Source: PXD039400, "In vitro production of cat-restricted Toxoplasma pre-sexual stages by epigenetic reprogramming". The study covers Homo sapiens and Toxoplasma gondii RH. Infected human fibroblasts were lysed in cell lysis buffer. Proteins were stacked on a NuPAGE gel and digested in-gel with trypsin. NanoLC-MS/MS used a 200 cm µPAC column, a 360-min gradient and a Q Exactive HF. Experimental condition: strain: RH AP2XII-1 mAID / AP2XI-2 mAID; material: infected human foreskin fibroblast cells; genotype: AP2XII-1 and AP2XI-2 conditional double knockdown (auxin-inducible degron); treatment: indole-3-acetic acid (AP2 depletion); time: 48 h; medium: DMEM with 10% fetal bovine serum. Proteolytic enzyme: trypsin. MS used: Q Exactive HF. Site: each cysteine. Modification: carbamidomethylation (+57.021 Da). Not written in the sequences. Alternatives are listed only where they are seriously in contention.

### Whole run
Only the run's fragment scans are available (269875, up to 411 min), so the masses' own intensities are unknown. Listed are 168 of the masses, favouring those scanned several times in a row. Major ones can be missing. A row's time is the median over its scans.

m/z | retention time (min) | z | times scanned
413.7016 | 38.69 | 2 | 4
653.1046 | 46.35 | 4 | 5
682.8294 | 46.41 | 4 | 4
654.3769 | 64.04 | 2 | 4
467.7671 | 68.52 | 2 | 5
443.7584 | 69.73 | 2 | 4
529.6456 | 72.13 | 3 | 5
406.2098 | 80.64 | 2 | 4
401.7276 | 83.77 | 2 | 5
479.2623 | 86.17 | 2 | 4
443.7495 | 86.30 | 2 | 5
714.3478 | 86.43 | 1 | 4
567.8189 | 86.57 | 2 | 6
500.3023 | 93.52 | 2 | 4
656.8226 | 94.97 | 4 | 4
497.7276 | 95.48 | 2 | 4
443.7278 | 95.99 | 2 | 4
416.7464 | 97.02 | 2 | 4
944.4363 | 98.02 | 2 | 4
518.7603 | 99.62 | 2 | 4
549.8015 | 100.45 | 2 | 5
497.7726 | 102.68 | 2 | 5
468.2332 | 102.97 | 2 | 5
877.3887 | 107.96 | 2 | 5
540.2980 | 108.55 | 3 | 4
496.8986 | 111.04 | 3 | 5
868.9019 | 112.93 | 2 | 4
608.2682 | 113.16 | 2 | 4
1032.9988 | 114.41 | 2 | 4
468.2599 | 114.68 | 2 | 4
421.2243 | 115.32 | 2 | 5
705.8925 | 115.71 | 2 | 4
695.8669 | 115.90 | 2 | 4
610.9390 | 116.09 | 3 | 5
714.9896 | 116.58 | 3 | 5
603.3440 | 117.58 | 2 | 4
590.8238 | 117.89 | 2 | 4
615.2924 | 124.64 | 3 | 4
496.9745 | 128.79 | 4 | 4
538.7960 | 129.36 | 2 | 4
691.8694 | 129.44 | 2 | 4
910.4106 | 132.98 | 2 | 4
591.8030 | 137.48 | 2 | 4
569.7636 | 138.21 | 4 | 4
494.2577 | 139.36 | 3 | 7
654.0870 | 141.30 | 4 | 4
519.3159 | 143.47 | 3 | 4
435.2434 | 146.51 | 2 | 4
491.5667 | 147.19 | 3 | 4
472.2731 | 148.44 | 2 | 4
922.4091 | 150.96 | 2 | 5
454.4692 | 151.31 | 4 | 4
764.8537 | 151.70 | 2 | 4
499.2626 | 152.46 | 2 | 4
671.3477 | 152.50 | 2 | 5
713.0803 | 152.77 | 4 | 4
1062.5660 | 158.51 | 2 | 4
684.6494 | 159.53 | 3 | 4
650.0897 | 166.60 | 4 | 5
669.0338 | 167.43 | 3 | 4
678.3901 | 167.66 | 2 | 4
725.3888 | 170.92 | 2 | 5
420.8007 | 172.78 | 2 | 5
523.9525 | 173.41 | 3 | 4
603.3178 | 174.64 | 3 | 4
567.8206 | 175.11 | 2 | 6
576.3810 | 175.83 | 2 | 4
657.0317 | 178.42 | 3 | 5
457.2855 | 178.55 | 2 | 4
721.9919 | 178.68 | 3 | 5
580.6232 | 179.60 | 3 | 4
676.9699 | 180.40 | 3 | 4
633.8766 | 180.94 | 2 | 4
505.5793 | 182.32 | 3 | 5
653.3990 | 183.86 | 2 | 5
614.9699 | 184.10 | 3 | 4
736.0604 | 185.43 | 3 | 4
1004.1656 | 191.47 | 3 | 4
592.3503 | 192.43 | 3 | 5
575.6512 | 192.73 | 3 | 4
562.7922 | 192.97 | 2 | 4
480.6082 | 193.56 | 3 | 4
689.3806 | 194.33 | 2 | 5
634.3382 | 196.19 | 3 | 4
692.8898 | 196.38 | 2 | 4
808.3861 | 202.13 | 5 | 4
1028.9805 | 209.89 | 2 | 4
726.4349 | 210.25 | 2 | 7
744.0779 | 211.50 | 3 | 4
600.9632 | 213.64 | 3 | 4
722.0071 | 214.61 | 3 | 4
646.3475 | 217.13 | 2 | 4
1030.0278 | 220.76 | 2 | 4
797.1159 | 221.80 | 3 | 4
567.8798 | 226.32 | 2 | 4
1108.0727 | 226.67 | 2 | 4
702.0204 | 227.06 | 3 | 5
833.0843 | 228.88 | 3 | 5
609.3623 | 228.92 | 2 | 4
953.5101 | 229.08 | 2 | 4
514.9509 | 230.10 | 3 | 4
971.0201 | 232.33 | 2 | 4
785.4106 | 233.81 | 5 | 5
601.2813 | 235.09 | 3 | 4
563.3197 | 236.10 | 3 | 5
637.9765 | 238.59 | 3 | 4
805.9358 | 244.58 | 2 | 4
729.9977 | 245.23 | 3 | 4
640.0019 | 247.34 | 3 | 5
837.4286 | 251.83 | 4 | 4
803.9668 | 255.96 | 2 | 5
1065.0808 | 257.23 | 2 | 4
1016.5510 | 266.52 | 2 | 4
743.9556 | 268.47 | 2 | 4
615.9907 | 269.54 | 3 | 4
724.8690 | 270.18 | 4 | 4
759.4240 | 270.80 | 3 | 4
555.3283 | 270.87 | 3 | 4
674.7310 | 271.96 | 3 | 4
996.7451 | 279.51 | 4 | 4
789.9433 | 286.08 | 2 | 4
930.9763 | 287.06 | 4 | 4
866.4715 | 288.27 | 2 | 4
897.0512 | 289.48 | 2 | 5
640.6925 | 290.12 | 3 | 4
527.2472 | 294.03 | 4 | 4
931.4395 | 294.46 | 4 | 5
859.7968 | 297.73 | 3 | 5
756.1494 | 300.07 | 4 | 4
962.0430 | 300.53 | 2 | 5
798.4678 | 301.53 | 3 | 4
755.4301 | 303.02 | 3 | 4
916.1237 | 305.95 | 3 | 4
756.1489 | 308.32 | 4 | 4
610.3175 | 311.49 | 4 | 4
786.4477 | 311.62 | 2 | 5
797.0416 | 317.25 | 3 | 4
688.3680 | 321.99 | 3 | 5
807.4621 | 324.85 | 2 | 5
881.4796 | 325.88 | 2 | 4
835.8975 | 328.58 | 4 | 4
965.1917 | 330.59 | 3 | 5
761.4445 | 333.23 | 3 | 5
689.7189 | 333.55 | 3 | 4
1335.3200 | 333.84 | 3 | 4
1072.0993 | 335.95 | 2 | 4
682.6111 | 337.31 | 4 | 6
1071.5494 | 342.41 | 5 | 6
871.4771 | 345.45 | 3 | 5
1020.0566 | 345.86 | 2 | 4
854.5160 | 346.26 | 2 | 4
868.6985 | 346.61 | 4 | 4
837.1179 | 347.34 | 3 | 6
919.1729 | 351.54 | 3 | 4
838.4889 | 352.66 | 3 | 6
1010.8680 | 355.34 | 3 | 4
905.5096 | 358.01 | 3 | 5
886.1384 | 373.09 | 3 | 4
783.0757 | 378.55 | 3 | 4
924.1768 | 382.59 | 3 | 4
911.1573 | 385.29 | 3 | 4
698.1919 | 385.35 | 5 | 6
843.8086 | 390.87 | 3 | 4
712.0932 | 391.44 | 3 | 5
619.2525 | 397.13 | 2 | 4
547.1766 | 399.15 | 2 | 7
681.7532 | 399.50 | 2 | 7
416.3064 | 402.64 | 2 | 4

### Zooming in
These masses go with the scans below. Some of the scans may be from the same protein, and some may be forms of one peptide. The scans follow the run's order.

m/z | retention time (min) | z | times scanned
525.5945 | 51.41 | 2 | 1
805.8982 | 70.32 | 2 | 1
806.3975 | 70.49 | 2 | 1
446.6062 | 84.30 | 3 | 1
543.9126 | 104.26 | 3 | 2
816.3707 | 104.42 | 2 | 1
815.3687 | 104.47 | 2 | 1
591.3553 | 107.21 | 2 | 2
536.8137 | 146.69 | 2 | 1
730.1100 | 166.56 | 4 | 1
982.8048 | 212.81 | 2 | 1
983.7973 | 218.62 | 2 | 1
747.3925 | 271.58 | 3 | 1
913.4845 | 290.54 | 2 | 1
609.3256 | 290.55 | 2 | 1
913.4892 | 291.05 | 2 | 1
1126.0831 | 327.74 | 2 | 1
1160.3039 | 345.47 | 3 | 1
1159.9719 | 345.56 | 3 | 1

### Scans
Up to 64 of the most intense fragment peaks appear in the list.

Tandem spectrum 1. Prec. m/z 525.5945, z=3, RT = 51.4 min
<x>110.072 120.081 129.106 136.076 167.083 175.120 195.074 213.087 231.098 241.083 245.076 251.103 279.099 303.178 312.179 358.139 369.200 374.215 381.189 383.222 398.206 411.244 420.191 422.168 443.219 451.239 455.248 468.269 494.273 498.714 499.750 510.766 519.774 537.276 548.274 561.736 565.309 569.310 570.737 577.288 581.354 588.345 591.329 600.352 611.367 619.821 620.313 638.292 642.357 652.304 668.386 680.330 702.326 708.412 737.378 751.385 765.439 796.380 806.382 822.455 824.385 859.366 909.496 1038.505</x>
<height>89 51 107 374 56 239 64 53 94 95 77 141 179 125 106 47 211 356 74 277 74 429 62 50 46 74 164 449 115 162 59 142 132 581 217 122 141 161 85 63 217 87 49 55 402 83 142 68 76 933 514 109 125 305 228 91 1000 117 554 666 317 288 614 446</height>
Peak assignments: 110.072 immonium H; 136.076 immonium Y; 175.120 y1; 303.178 y3; 374.215 y4; 381.189 b4; 494.273 b5; 537.276 y5; 565.309 b6; 652.304 y6; 680.330 b7; 806.382 b9-H2O; 824.385 b9
Leading candidate: VSGHLADGSVDYAAGR, fairly confident, 90%
Source protein: Putative replication protein A2 (BN1205_056340, B9PXD4, Toxoplasma gondii)

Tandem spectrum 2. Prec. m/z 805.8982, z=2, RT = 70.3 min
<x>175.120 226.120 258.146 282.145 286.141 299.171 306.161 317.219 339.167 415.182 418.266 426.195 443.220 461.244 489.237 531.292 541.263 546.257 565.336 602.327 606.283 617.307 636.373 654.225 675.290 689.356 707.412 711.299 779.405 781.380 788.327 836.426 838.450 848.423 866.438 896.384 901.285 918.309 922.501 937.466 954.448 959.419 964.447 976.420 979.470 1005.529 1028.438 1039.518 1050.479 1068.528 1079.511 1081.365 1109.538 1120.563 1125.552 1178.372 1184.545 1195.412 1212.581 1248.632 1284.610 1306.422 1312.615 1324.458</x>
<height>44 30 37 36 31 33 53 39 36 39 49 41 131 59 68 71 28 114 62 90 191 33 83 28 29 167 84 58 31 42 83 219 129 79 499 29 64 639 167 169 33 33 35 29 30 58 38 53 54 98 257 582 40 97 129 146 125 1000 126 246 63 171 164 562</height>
Peak assignments: 282.145 b3-NH3; 299.171 b3; 339.167 b4-NH3; 418.266 y4; 565.336 y5; 636.373 y6; 707.412 y7; 922.501 y9; 1028.438 b11-H2O; 1120.563 y11-CH4SO; 1312.615 y13
Leading candidate: QAVGADM(ox)NTAAFSLAK, fairly confident, 90%
Source protein: V-type ATPase, D subunit protein (BN1205_088690, B9Q1M4, Toxoplasma gondii)

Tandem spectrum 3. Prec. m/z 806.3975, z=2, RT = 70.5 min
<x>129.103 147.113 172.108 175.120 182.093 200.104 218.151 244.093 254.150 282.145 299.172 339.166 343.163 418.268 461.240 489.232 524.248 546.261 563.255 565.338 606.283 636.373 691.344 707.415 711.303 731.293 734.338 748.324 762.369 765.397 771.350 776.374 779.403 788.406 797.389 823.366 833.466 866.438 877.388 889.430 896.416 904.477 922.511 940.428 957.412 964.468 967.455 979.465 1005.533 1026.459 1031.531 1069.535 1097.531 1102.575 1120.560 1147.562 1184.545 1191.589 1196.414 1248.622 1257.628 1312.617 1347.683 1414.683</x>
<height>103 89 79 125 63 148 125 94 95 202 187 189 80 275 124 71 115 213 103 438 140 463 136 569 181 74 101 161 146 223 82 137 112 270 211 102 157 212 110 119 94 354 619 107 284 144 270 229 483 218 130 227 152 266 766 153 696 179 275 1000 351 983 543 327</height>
Peak assignments: 129.103 y1-H2O; 147.113 y1; 172.108 a2; 182.093 b2-H2O; 200.104 b2; 218.151 y2; 244.093 int GAD; 282.145 b3-NH3; 299.172 b3; 339.166 b4-NH3; 343.163 int VGAD; 418.268 y4; 524.248 b6-H2O; 565.338 y5; 636.373 y6; 707.415 y7; 797.389 precursor-NH3 2+; 922.511 y9; 957.412 b10-H2O; 1005.533 y10-CH4SO; 1069.535 y10; 1120.560 y11-CH4SO; 1248.622 y13-CH4SO; 1312.617 y13
Leading candidate: QAVGADM(ox)NTAAFSLAK with an M+1 precursor, confident, 99%
Source protein: V-type ATPase, D subunit protein (BN1205_088690, B9Q1M4, Toxoplasma gondii)

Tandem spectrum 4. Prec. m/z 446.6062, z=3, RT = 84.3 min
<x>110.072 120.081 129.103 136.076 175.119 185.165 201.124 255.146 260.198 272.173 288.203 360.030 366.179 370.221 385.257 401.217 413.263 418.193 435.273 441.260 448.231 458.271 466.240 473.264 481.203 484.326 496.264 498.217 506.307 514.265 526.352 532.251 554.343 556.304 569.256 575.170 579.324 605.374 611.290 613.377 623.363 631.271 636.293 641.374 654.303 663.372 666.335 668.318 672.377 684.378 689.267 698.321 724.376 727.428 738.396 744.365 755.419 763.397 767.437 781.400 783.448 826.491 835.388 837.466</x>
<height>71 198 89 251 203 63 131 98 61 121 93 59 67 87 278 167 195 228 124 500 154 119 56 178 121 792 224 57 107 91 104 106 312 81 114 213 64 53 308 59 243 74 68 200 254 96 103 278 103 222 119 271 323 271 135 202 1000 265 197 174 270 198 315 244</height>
Peak assignments: 175.119 y1; 255.146 y2-NH3; 272.173 y2; 370.221 b3; 385.257 y3; 413.263 a4; 441.260 b4; 484.326 y4; 526.352 a5; 554.343 b5; 613.377 a6; 623.363 b6-H2O; 641.374 b6; 727.428 a7; 738.396 b7-NH3; 755.419 b7; 767.437 y7-NH3; 837.466 b8-NH3
Leading candidate: RVNALSNVVLPR, confident, 99%
Source protein: V-type ATPase, D subunit protein (BN1205_088690, B9Q1M4, Toxoplasma gondii)

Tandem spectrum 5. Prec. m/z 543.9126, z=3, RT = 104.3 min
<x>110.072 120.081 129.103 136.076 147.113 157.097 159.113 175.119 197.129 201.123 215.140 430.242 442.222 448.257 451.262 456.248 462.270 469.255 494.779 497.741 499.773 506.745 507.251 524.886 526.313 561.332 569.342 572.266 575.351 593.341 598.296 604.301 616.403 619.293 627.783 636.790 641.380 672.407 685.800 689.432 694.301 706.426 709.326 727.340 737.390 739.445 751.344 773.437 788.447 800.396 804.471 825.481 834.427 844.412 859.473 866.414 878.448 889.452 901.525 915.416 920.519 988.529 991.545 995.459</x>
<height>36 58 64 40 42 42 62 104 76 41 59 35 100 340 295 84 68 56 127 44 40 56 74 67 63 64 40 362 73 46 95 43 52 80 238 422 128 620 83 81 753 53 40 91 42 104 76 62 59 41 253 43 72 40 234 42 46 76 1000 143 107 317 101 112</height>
Peak assignments: 120.081 immonium F; 175.119 y1; 215.140 a2; 442.222 y6 2+; 469.255 y3; 497.741 y7-H2O 2+; 506.745 y7 2+; 572.266 y8 2+; 598.296 y4; 627.783 y9-H2O 2+; 636.790 y9 2+; 694.301 y10 2+; 709.326 y5-H2O; 727.340 y5; 866.414 y6-NH3; 995.459 y7-NH3
Leading candidate: ELDEMEREEFFR, confident, 99%
Source protein: V-type ATPase, D subunit protein (BN1205_088690, B9Q1M4, Toxoplasma gondii)

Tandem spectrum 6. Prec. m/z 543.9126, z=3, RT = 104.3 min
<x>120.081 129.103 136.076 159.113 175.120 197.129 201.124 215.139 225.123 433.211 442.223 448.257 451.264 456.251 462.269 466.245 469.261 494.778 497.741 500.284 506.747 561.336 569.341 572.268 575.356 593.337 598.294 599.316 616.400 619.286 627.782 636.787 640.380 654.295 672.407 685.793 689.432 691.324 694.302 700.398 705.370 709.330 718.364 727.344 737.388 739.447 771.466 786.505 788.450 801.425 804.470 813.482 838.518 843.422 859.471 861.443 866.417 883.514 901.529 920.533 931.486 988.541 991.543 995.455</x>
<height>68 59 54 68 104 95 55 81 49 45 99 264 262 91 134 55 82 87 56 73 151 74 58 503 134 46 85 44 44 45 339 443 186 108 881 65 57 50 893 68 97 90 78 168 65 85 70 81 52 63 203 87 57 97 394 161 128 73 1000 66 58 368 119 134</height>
The same precursor as scan 5 and at about the same time. Recurring here: scan 5's y3, y4, y5, y6 2+, y7 2+, y8 2+, y9 2+ and y10 2+.
Peak assignments: 120.081 immonium F; 175.120 y1; 215.139 a2; 225.123 b2-H2O; 442.223 y6 2+; 469.261 y3; 497.741 y7-H2O 2+; 506.747 y7 2+; 572.268 y8 2+; 598.294 y4; 627.782 y9-H2O 2+; 636.787 y9 2+; 685.793 y10-NH3 2+; 694.302 y10 2+; 709.330 y5-H2O; 727.344 y5; 866.417 y6-NH3; 995.455 y7-NH3
Leading candidate: ELDEMEREEFFR, confident, 99%
Source protein: V-type ATPase, D subunit protein (BN1205_088690, B9Q1M4, Toxoplasma gondii)

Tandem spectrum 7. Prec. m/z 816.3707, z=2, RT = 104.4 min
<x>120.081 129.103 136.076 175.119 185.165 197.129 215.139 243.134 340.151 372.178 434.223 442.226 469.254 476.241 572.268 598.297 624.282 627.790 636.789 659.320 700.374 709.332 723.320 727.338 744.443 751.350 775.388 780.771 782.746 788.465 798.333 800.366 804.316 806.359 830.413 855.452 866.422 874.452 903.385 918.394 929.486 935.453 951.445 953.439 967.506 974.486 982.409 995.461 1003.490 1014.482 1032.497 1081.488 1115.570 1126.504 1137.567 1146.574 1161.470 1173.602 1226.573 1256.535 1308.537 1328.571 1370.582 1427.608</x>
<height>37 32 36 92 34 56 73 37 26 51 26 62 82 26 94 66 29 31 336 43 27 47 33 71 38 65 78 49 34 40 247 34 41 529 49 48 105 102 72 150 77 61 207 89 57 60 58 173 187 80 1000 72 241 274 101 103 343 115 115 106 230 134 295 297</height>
Peak assignments: 120.081 immonium F; 175.119 y1; 215.139 a2; 243.134 b2; 340.151 b3-H2O; 442.226 y6 2+; 469.254 y3; 572.268 y8 2+; 598.297 y4; 636.789 y9 2+; 709.332 y5-H2O; 727.338 y5; 806.359 precursor-H2O 2+; 866.422 y6-NH3; 903.385 b7; 995.461 y7-NH3; 1126.504 y8-NH3; 1161.470 b9; 1308.537 b10
Leading candidate: ELDEMEREEFFR with an M+2 precursor, confident, 99%
Source protein: V-type ATPase, D subunit protein (BN1205_088690, B9Q1M4, Toxoplasma gondii)

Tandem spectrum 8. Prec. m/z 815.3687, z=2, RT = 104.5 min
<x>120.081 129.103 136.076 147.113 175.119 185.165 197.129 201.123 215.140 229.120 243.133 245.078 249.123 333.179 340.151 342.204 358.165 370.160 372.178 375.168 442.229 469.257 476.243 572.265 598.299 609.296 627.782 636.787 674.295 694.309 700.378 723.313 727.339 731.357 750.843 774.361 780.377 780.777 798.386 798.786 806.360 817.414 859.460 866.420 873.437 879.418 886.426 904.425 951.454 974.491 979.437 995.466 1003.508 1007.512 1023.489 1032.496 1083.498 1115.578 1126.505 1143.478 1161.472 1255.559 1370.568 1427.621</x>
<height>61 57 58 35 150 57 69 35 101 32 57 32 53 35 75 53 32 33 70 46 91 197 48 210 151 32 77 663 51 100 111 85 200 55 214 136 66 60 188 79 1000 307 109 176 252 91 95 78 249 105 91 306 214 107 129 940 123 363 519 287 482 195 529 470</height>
The same neutral mass as scan 5, at another charge and at about the same time. The peaks in common include scan 5's y1, y3, y4, y5, y6 2+, y8 2+, y9 2+ and y10 2+.
Peak assignments: 120.081 immonium F; 175.119 y1; 201.123 int LD-CO; 215.140 a2; 229.120 int LD; 243.133 b2; 245.078 int DE; 340.151 b3-H2O; 358.165 b3; 442.229 y6 2+; 469.257 y3; 572.265 y8 2+; 598.299 y4; 627.782 y9-H2O 2+; 636.787 y9 2+; 694.309 y10 2+; 727.339 y5; 750.843 y11 2+; 806.360 precursor-H2O 2+; 866.420 y6-NH3; 995.466 y7-NH3; 1126.505 y8-NH3; 1143.478 b9-H2O; 1161.472 b9; 1255.559 y9-NH3; 1370.568 y10-NH3
Leading candidate: ELDEMEREEFFR, confident, 99%
Source protein: V-type ATPase, D subunit protein (BN1205_088690, B9Q1M4, Toxoplasma gondii)

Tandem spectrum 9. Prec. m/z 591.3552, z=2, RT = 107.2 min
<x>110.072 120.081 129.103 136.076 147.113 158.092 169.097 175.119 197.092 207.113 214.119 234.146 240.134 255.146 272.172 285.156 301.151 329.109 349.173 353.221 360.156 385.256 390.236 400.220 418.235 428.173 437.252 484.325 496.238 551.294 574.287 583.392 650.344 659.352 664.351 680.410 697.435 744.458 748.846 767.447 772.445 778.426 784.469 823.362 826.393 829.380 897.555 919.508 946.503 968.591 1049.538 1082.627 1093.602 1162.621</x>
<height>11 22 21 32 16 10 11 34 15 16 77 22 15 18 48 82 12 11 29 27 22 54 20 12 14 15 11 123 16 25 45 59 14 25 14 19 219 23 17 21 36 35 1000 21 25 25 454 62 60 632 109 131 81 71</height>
Compared with scan 4, this peptide measures about 156.10 Da lighter. Recurring here: that scan's y1, y2, y3 and y4. Moved by the same mass: scan 4's b3 to 214.119 (b2 here), b4 to 285.156 (b3 here).
Peak assignments: 158.092 y1-NH3; 175.119 y1; 197.092 b2-NH3; 214.119 b2; 255.146 y2-NH3; 272.172 y2; 285.156 b3; 301.151 int SNV; 385.256 y3; 400.220 int SNVV; 484.325 y4; 583.392 y5; 680.410 y6-NH3; 697.435 y6; 767.447 y7-NH3; 784.469 y7; 897.555 y8; 968.591 y9; 1082.627 y10
Leading candidate: VNALSNVVLPR, confident, 99%
Source protein: V-type ATPase, D subunit protein (BN1205_088690, B9Q1M4, Toxoplasma gondii)

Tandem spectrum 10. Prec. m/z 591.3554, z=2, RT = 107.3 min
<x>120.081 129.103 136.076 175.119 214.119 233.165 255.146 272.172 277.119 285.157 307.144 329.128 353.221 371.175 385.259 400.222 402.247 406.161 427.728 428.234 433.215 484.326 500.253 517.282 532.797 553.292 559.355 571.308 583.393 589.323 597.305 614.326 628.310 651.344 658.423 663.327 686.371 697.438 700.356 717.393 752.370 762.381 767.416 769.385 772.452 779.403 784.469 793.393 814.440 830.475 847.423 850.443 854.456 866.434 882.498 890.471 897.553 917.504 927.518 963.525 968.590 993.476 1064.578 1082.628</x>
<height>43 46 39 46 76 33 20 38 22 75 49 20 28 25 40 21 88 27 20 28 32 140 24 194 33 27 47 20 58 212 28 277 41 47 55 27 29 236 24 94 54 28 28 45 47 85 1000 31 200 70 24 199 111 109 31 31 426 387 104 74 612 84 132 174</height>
Same precursor as scan 9 and at about the same time. Recurring here: scan 9's y3, y4, y5, y6, y7, y8, y9 and y10.
Peak assignments: 175.119 y1; 214.119 b2; 255.146 y2-NH3; 272.172 y2; 285.157 b3; 385.259 y3; 400.222 int SNVV; 484.326 y4; 583.393 y5; 697.438 y6; 784.469 y7; 897.553 y8; 968.590 y9; 1082.628 y10
Leading candidate: VNALSNVVLPR, confident, 99%
Source protein: V-type ATPase, D subunit protein (BN1205_088690, B9Q1M4, Toxoplasma gondii)

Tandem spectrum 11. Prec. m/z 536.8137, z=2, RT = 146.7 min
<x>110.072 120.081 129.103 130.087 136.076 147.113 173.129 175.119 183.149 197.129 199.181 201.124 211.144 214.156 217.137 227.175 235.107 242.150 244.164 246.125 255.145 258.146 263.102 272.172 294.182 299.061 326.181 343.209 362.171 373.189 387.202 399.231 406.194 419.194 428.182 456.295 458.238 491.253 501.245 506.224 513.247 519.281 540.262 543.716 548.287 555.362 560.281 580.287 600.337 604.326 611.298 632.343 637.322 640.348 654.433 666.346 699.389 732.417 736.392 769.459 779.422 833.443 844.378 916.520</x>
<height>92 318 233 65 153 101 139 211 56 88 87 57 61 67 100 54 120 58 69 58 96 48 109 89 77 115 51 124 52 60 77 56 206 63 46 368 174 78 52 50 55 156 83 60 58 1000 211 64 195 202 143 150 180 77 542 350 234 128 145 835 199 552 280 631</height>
Peak assignments: 120.081 immonium F; 129.103 a2; 175.119 y1; 235.107 int FD-CO; 255.145 y2-NH3; 263.102 int FD; 272.172 y2; 326.181 y3-NH3; 343.209 y3; 362.171 int VFD; 419.194 b4; 456.295 y4; 555.362 y5; 654.433 y6; 769.459 y7; 916.520 y8
Leading candidate: GVFDVVIAPR, confident, 99%
Source protein: Phospholipid-translocating P-type ATPase, flippase subfamily protein (TGVEG_245510, A0A125YWX7, Toxoplasma gondii)

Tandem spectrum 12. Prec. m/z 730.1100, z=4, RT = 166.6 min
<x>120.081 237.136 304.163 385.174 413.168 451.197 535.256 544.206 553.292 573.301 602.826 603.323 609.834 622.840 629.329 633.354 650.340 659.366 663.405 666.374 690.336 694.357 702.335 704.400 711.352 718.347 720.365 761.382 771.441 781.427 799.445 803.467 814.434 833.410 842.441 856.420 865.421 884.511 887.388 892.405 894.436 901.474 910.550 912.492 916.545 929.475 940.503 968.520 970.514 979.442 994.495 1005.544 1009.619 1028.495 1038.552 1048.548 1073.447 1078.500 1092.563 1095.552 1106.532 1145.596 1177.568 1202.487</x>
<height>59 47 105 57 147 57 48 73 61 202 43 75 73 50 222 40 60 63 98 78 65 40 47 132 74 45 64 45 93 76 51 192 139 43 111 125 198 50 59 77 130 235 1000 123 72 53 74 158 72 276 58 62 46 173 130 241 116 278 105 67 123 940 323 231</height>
Peak assignments: 120.081 immonium F; 237.136 b2; 602.826 b12 2+; 603.323 b12 2+ isotope; 659.366 b13 2+; 887.388 y7; 1073.447 y9; 1095.552 b20 2+; 1202.487 y10
Leading candidate: VHAVRPVTSAGELLFHEADCCSSFVK with an M+1 precursor, fairly confident, 90%
Source protein: Putative replication protein A2 (BN1205_056340, B9PXD4, Toxoplasma gondii)

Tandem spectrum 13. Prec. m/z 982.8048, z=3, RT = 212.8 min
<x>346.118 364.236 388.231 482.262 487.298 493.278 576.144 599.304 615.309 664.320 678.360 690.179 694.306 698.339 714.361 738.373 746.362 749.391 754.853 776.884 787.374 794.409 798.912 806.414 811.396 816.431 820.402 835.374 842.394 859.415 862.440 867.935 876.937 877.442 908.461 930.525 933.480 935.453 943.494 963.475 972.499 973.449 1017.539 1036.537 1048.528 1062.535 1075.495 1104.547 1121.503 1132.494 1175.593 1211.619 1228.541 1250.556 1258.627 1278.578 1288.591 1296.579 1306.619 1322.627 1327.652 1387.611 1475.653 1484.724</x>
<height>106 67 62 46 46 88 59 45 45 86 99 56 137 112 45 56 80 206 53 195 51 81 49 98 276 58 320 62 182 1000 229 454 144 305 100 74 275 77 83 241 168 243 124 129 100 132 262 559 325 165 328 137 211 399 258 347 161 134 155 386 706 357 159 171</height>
Peak assignments: 364.236 b3; 493.278 b4; 664.320 b14 2+; 678.360 b6; 749.391 b7; 776.884 b16 2+; 806.414 b8; 811.396 b17-H2O 2+; 820.402 b17 2+; 867.935 b18-H2O 2+; 876.937 b18 2+; 877.442 b9; 933.480 b19 2+; 1062.535 b11; 1327.652 b14
Leading candidate: LLHENAAGAANGHAPQSLLNDDDDDLLF, fairly confident, 90%
Source protein: V-type ATPase, D subunit protein (BN1205_088690, B9Q1M4, Toxoplasma gondii)
Looks chimeric with: FESVIHEFDPYFNYR (2+, m/z 981.96): 859.415 y6; 1121.503 y8; 1250.556 y9; 1387.611 y10

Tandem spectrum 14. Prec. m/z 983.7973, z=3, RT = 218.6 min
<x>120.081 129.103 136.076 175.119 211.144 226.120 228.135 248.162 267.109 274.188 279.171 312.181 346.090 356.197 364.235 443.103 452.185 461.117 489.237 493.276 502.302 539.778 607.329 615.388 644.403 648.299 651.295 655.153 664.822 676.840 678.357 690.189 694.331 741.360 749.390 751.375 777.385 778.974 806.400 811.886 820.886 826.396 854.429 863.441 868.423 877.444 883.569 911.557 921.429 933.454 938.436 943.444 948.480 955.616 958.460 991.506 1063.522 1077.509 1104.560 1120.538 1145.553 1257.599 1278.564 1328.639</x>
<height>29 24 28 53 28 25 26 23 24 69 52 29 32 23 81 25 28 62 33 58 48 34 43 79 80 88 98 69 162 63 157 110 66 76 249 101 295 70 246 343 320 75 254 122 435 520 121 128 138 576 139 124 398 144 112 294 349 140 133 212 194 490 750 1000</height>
Peak assignments: 120.081 immonium F; 226.120 int PQ; 228.135 int LN; 267.109 int HE; 279.171 y2; 346.090 int DDD; 364.235 b3; 452.185 int HENA; 461.117 int DDDD; 493.276 b4; 607.329 b5; 664.822 b14 2+; 678.357 b6; 749.390 b7; 777.385 b16 2+; 806.400 b8; 811.886 b17-H2O 2+; 820.886 b17 2+; 868.423 b18-H2O 2+; 877.444 b9; 948.480 b10; 1063.522 b11; 1120.538 b12; 1257.599 b13; 1278.564 b25 2+; 1328.639 b14
Leading candidate: LLHENAAGAAN(deam)GHAPQSLLNDDDDDLLF with an M+2 precursor, fairly confident, 90%
Source protein: V-type ATPase, D subunit protein (BN1205_088690, B9Q1M4, Toxoplasma gondii)

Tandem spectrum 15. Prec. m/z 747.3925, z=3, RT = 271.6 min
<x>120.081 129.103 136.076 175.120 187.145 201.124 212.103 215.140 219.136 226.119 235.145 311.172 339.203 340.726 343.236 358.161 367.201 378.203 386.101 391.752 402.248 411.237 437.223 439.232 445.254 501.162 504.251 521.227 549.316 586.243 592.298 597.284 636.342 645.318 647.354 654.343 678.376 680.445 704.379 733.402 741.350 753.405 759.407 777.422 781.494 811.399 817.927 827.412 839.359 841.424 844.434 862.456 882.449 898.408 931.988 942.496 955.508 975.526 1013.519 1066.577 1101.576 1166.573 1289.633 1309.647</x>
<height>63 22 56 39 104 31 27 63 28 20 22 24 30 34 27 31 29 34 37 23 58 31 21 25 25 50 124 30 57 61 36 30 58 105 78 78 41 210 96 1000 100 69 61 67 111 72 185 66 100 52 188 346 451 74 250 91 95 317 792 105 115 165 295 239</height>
Peak assignments: none made
Leading candidate: no confident match

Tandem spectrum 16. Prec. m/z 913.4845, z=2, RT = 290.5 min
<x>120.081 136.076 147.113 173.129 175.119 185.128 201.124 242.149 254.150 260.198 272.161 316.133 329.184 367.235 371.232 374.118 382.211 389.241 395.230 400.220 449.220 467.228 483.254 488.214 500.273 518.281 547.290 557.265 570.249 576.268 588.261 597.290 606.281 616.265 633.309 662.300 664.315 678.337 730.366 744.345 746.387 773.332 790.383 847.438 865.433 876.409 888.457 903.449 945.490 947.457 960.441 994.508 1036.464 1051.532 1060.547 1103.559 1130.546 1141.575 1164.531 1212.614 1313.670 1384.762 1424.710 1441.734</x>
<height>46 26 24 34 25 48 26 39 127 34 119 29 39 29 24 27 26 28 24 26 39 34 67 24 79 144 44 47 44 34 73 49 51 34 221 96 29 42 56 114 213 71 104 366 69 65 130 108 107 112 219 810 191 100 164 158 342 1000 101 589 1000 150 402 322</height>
Peak assignments: 120.081 immonium F; 147.113 y1; 173.129 int SL-CO; 185.128 b2; 201.124 int SL; 242.149 int LQ; 254.150 b3-H2O; 260.198 y2; 272.161 b3; 329.184 int SLQ; 367.235 b4-H2O; 371.232 y3-H2O; 374.118 int DEE; 389.241 y3; 400.220 int ASLQ; 467.228 int TAFF; 500.273 y4-H2O; 518.281 y4; 633.309 y5; 746.387 y6; 847.438 y7; 994.508 y8; 1141.575 y9; 1212.614 y10; 1313.670 y11; 1424.710 y12-NH3; 1441.734 y12
Leading candidate: LASLQTAFFTLDEEIK, confident, 99%
Source protein: V-type ATPase, D subunit protein (BN1205_088690, B9Q1M4, Toxoplasma gondii)

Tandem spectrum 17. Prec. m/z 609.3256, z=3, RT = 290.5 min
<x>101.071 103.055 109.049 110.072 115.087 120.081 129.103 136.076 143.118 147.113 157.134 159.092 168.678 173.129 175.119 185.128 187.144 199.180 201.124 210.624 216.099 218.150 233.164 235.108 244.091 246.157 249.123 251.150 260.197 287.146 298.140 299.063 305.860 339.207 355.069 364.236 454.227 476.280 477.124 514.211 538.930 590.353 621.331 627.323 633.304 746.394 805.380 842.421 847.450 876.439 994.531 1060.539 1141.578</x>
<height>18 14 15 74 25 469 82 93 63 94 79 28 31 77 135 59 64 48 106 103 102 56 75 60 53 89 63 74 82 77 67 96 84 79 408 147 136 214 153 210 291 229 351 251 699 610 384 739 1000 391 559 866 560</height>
Same neutral mass as scan 16, in a different charge state and at about the same time. The peaks in common include scan 16's b2, y1, y2, y5, y6, y7 and y9.
Peak assignments: 101.071 immonium Q; 120.081 immonium F; 129.103 y1-H2O; 147.113 y1; 157.134 a2; 185.128 b2; 260.197 y2; 633.304 y5; 746.394 y6; 847.450 y7; 1141.578 y9
Leading candidate: LASLQTAFFTLDEEIK, fairly confident, 90%
Source protein: V-type ATPase, D subunit protein (BN1205_088690, B9Q1M4, Toxoplasma gondii)

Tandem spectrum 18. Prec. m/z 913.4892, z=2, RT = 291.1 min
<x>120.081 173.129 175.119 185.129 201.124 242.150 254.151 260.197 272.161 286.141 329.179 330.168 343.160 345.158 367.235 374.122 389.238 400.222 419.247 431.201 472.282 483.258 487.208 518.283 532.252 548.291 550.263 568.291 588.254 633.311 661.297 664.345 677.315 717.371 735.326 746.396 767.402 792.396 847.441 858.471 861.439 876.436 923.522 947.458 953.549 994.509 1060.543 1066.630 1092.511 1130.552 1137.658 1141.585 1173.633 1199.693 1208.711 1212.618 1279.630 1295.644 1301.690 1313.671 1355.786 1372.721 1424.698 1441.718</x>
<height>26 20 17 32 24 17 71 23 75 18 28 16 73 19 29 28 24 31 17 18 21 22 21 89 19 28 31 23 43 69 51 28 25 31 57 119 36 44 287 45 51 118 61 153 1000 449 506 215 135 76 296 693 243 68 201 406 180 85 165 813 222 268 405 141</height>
Same neutral mass as scan 17, in a different charge state. Shared peaks include that scan's b2, y2, y5, y6, y7 and y9.
Peak assignments: 120.081 immonium F; 173.129 int SL-CO; 185.129 b2; 201.124 int SL; 242.150 int LQ; 254.151 b3-H2O; 260.197 y2; 272.161 b3; 330.168 int TLD; 367.235 b4-H2O; 374.122 int DEE; 389.238 y3; 400.222 int ASLQ; 487.208 int LDEE; 518.283 y4; 633.311 y5; 746.396 y6; 847.441 y7; 994.509 y8; 1141.585 y9; 1212.618 y10; 1295.644 y11-H2O; 1313.671 y11; 1424.698 y12-NH3; 1441.718 y12
Leading candidate: LASLQTAFFTLDEEIK, confident, 99%
Source protein: V-type ATPase, D subunit protein (BN1205_088690, B9Q1M4, Toxoplasma gondii)

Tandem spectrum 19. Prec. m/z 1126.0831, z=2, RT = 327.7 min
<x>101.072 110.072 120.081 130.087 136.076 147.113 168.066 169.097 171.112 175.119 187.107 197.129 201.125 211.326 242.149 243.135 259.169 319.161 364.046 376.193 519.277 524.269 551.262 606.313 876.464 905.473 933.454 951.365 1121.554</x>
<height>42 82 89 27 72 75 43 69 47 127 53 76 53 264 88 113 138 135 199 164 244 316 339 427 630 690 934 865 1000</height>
Peak assignments: none made
Leading candidate: no peptide assigned

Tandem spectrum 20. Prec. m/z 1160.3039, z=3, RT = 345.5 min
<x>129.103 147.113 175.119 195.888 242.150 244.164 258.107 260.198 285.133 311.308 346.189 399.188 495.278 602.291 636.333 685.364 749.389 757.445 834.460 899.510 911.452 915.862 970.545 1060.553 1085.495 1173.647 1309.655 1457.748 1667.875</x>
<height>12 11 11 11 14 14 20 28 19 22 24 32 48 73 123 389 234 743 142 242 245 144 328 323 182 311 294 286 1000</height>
Peak assignments: 129.103 y1-H2O; 147.113 y1; 242.150 int VAA; 258.107 int AAD; 260.198 y2; 285.133 int FH; 399.188 int DPSV; 685.364 b13 2+; 749.389 b15 2+; 757.445 y7; 834.460 y15 2+; 899.510 b8; 970.545 b9; 1060.553 y10; 1173.647 y11; 1457.748 y13; 1667.875 y15
Leading candidate: RPATFLNVAADNVAGVTLPIFHISTDPSVDVLK with an M+1 precursor, fairly confident, 90%
Source protein: V-type ATPase, D subunit protein (BN1205_088690, B9Q1M4, Toxoplasma gondii)

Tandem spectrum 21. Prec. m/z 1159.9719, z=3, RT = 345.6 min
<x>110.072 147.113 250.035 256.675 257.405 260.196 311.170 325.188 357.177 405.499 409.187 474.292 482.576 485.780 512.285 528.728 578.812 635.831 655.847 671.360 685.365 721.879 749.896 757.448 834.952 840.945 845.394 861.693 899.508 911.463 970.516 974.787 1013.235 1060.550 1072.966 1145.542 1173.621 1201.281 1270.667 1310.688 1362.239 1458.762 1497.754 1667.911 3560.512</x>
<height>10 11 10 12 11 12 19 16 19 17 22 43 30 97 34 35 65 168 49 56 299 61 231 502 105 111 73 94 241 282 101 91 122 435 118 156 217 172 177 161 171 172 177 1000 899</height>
Peak assignments: 110.072 immonium H; 147.113 y1; 260.196 y2; 357.177 int VAAD; 474.292 y4; 485.780 b9 2+; 512.285 b10-H2O 2+; 578.812 b11 2+; 635.831 b12 2+; 655.847 y12 2+; 685.365 b13 2+; 757.448 y7; 840.945 b17-NH3 2+; 899.508 b8; 1060.550 y10; 1173.621 y11; 1270.667 b12; 1310.688 y12; 1497.754 b15; 1667.911 y15
Leading candidate: RPATFLNVAADNVAGVTLPIFHISTDPSVDVLK, fairly confident, 90%
Source protein: V-type ATPase, D subunit protein (BN1205_088690, B9Q1M4, Toxoplasma gondii)

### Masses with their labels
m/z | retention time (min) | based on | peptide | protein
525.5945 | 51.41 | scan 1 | VSGHLADGSVDYAAGR | Putative replication protein A2 (B9PXD4)
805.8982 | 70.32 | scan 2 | QAVGADM(ox)NTAAFSLAK | V-type ATPase, D subunit protein (B9Q1M4)
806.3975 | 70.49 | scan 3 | QAVGADM(ox)NTAAFSLAK with an M+1 precursor | V-type ATPase, D subunit protein (B9Q1M4)
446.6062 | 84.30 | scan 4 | RVNALSNVVLPR | V-type ATPase, D subunit protein (B9Q1M4)
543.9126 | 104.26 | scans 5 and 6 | ELDEMEREEFFR | V-type ATPase, D subunit protein (B9Q1M4)
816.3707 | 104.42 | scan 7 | ELDEMEREEFFR with an M+2 precursor | V-type ATPase, D subunit protein (B9Q1M4)
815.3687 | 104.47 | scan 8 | ELDEMEREEFFR | V-type ATPase, D subunit protein (B9Q1M4)
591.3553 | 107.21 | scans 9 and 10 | VNALSNVVLPR | V-type ATPase, D subunit protein (B9Q1M4)
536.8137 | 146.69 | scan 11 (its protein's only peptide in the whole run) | GVFDVVIAPR | Phospholipid-translocating P-type ATPase, flippase subfamily protein (A0A125YWX7) (rests on one peptide)
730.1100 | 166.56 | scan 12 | VHAVRPVTSAGELLFHEADCCSSFVK with an M+1 precursor | Putative replication protein A2 (B9PXD4)
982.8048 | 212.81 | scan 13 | LLHENAAGAANGHAPQSLLNDDDDDLLF | V-type ATPase, D subunit protein (B9Q1M4)
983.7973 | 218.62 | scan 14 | LLHENAAGAAN(deam)GHAPQSLLNDDDDDLLF with an M+2 precursor | V-type ATPase, D subunit protein (B9Q1M4)
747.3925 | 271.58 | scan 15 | not assigned | -
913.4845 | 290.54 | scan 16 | LASLQTAFFTLDEEIK | V-type ATPase, D subunit protein (B9Q1M4)
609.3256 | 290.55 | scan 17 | LASLQTAFFTLDEEIK | V-type ATPase, D subunit protein (B9Q1M4)
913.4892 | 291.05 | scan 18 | LASLQTAFFTLDEEIK | V-type ATPase, D subunit protein (B9Q1M4)
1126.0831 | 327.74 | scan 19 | not assigned | -
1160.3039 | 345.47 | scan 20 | RPATFLNVAADNVAGVTLPIFHISTDPSVDVLK with an M+1 precursor | V-type ATPase, D subunit protein (B9Q1M4)
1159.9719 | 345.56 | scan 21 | RPATFLNVAADNVAGVTLPIFHISTDPSVDVLK | V-type ATPase, D subunit protein (B9Q1M4)

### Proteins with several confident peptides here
- Scans 1 and 12: 2 peptides of Putative replication protein A2 (BN1205_056340, B9PXD4, Toxoplasma gondii). These scans cover residues 135-150 and 208-233 of its 278 residues.
- Scans 2, 3, 4, 5, 6, 7, 8, 9, 10, 13, 14, 16, 17, 18, 20 and 21: 7 peptides of V-type ATPase, D subunit protein (BN1205_088690, B9Q1M4, Toxoplasma gondii). These scans cover residues 54-69, 87-119, 147-162, 167-178, 189-200 and 218-245 of its 245 residues.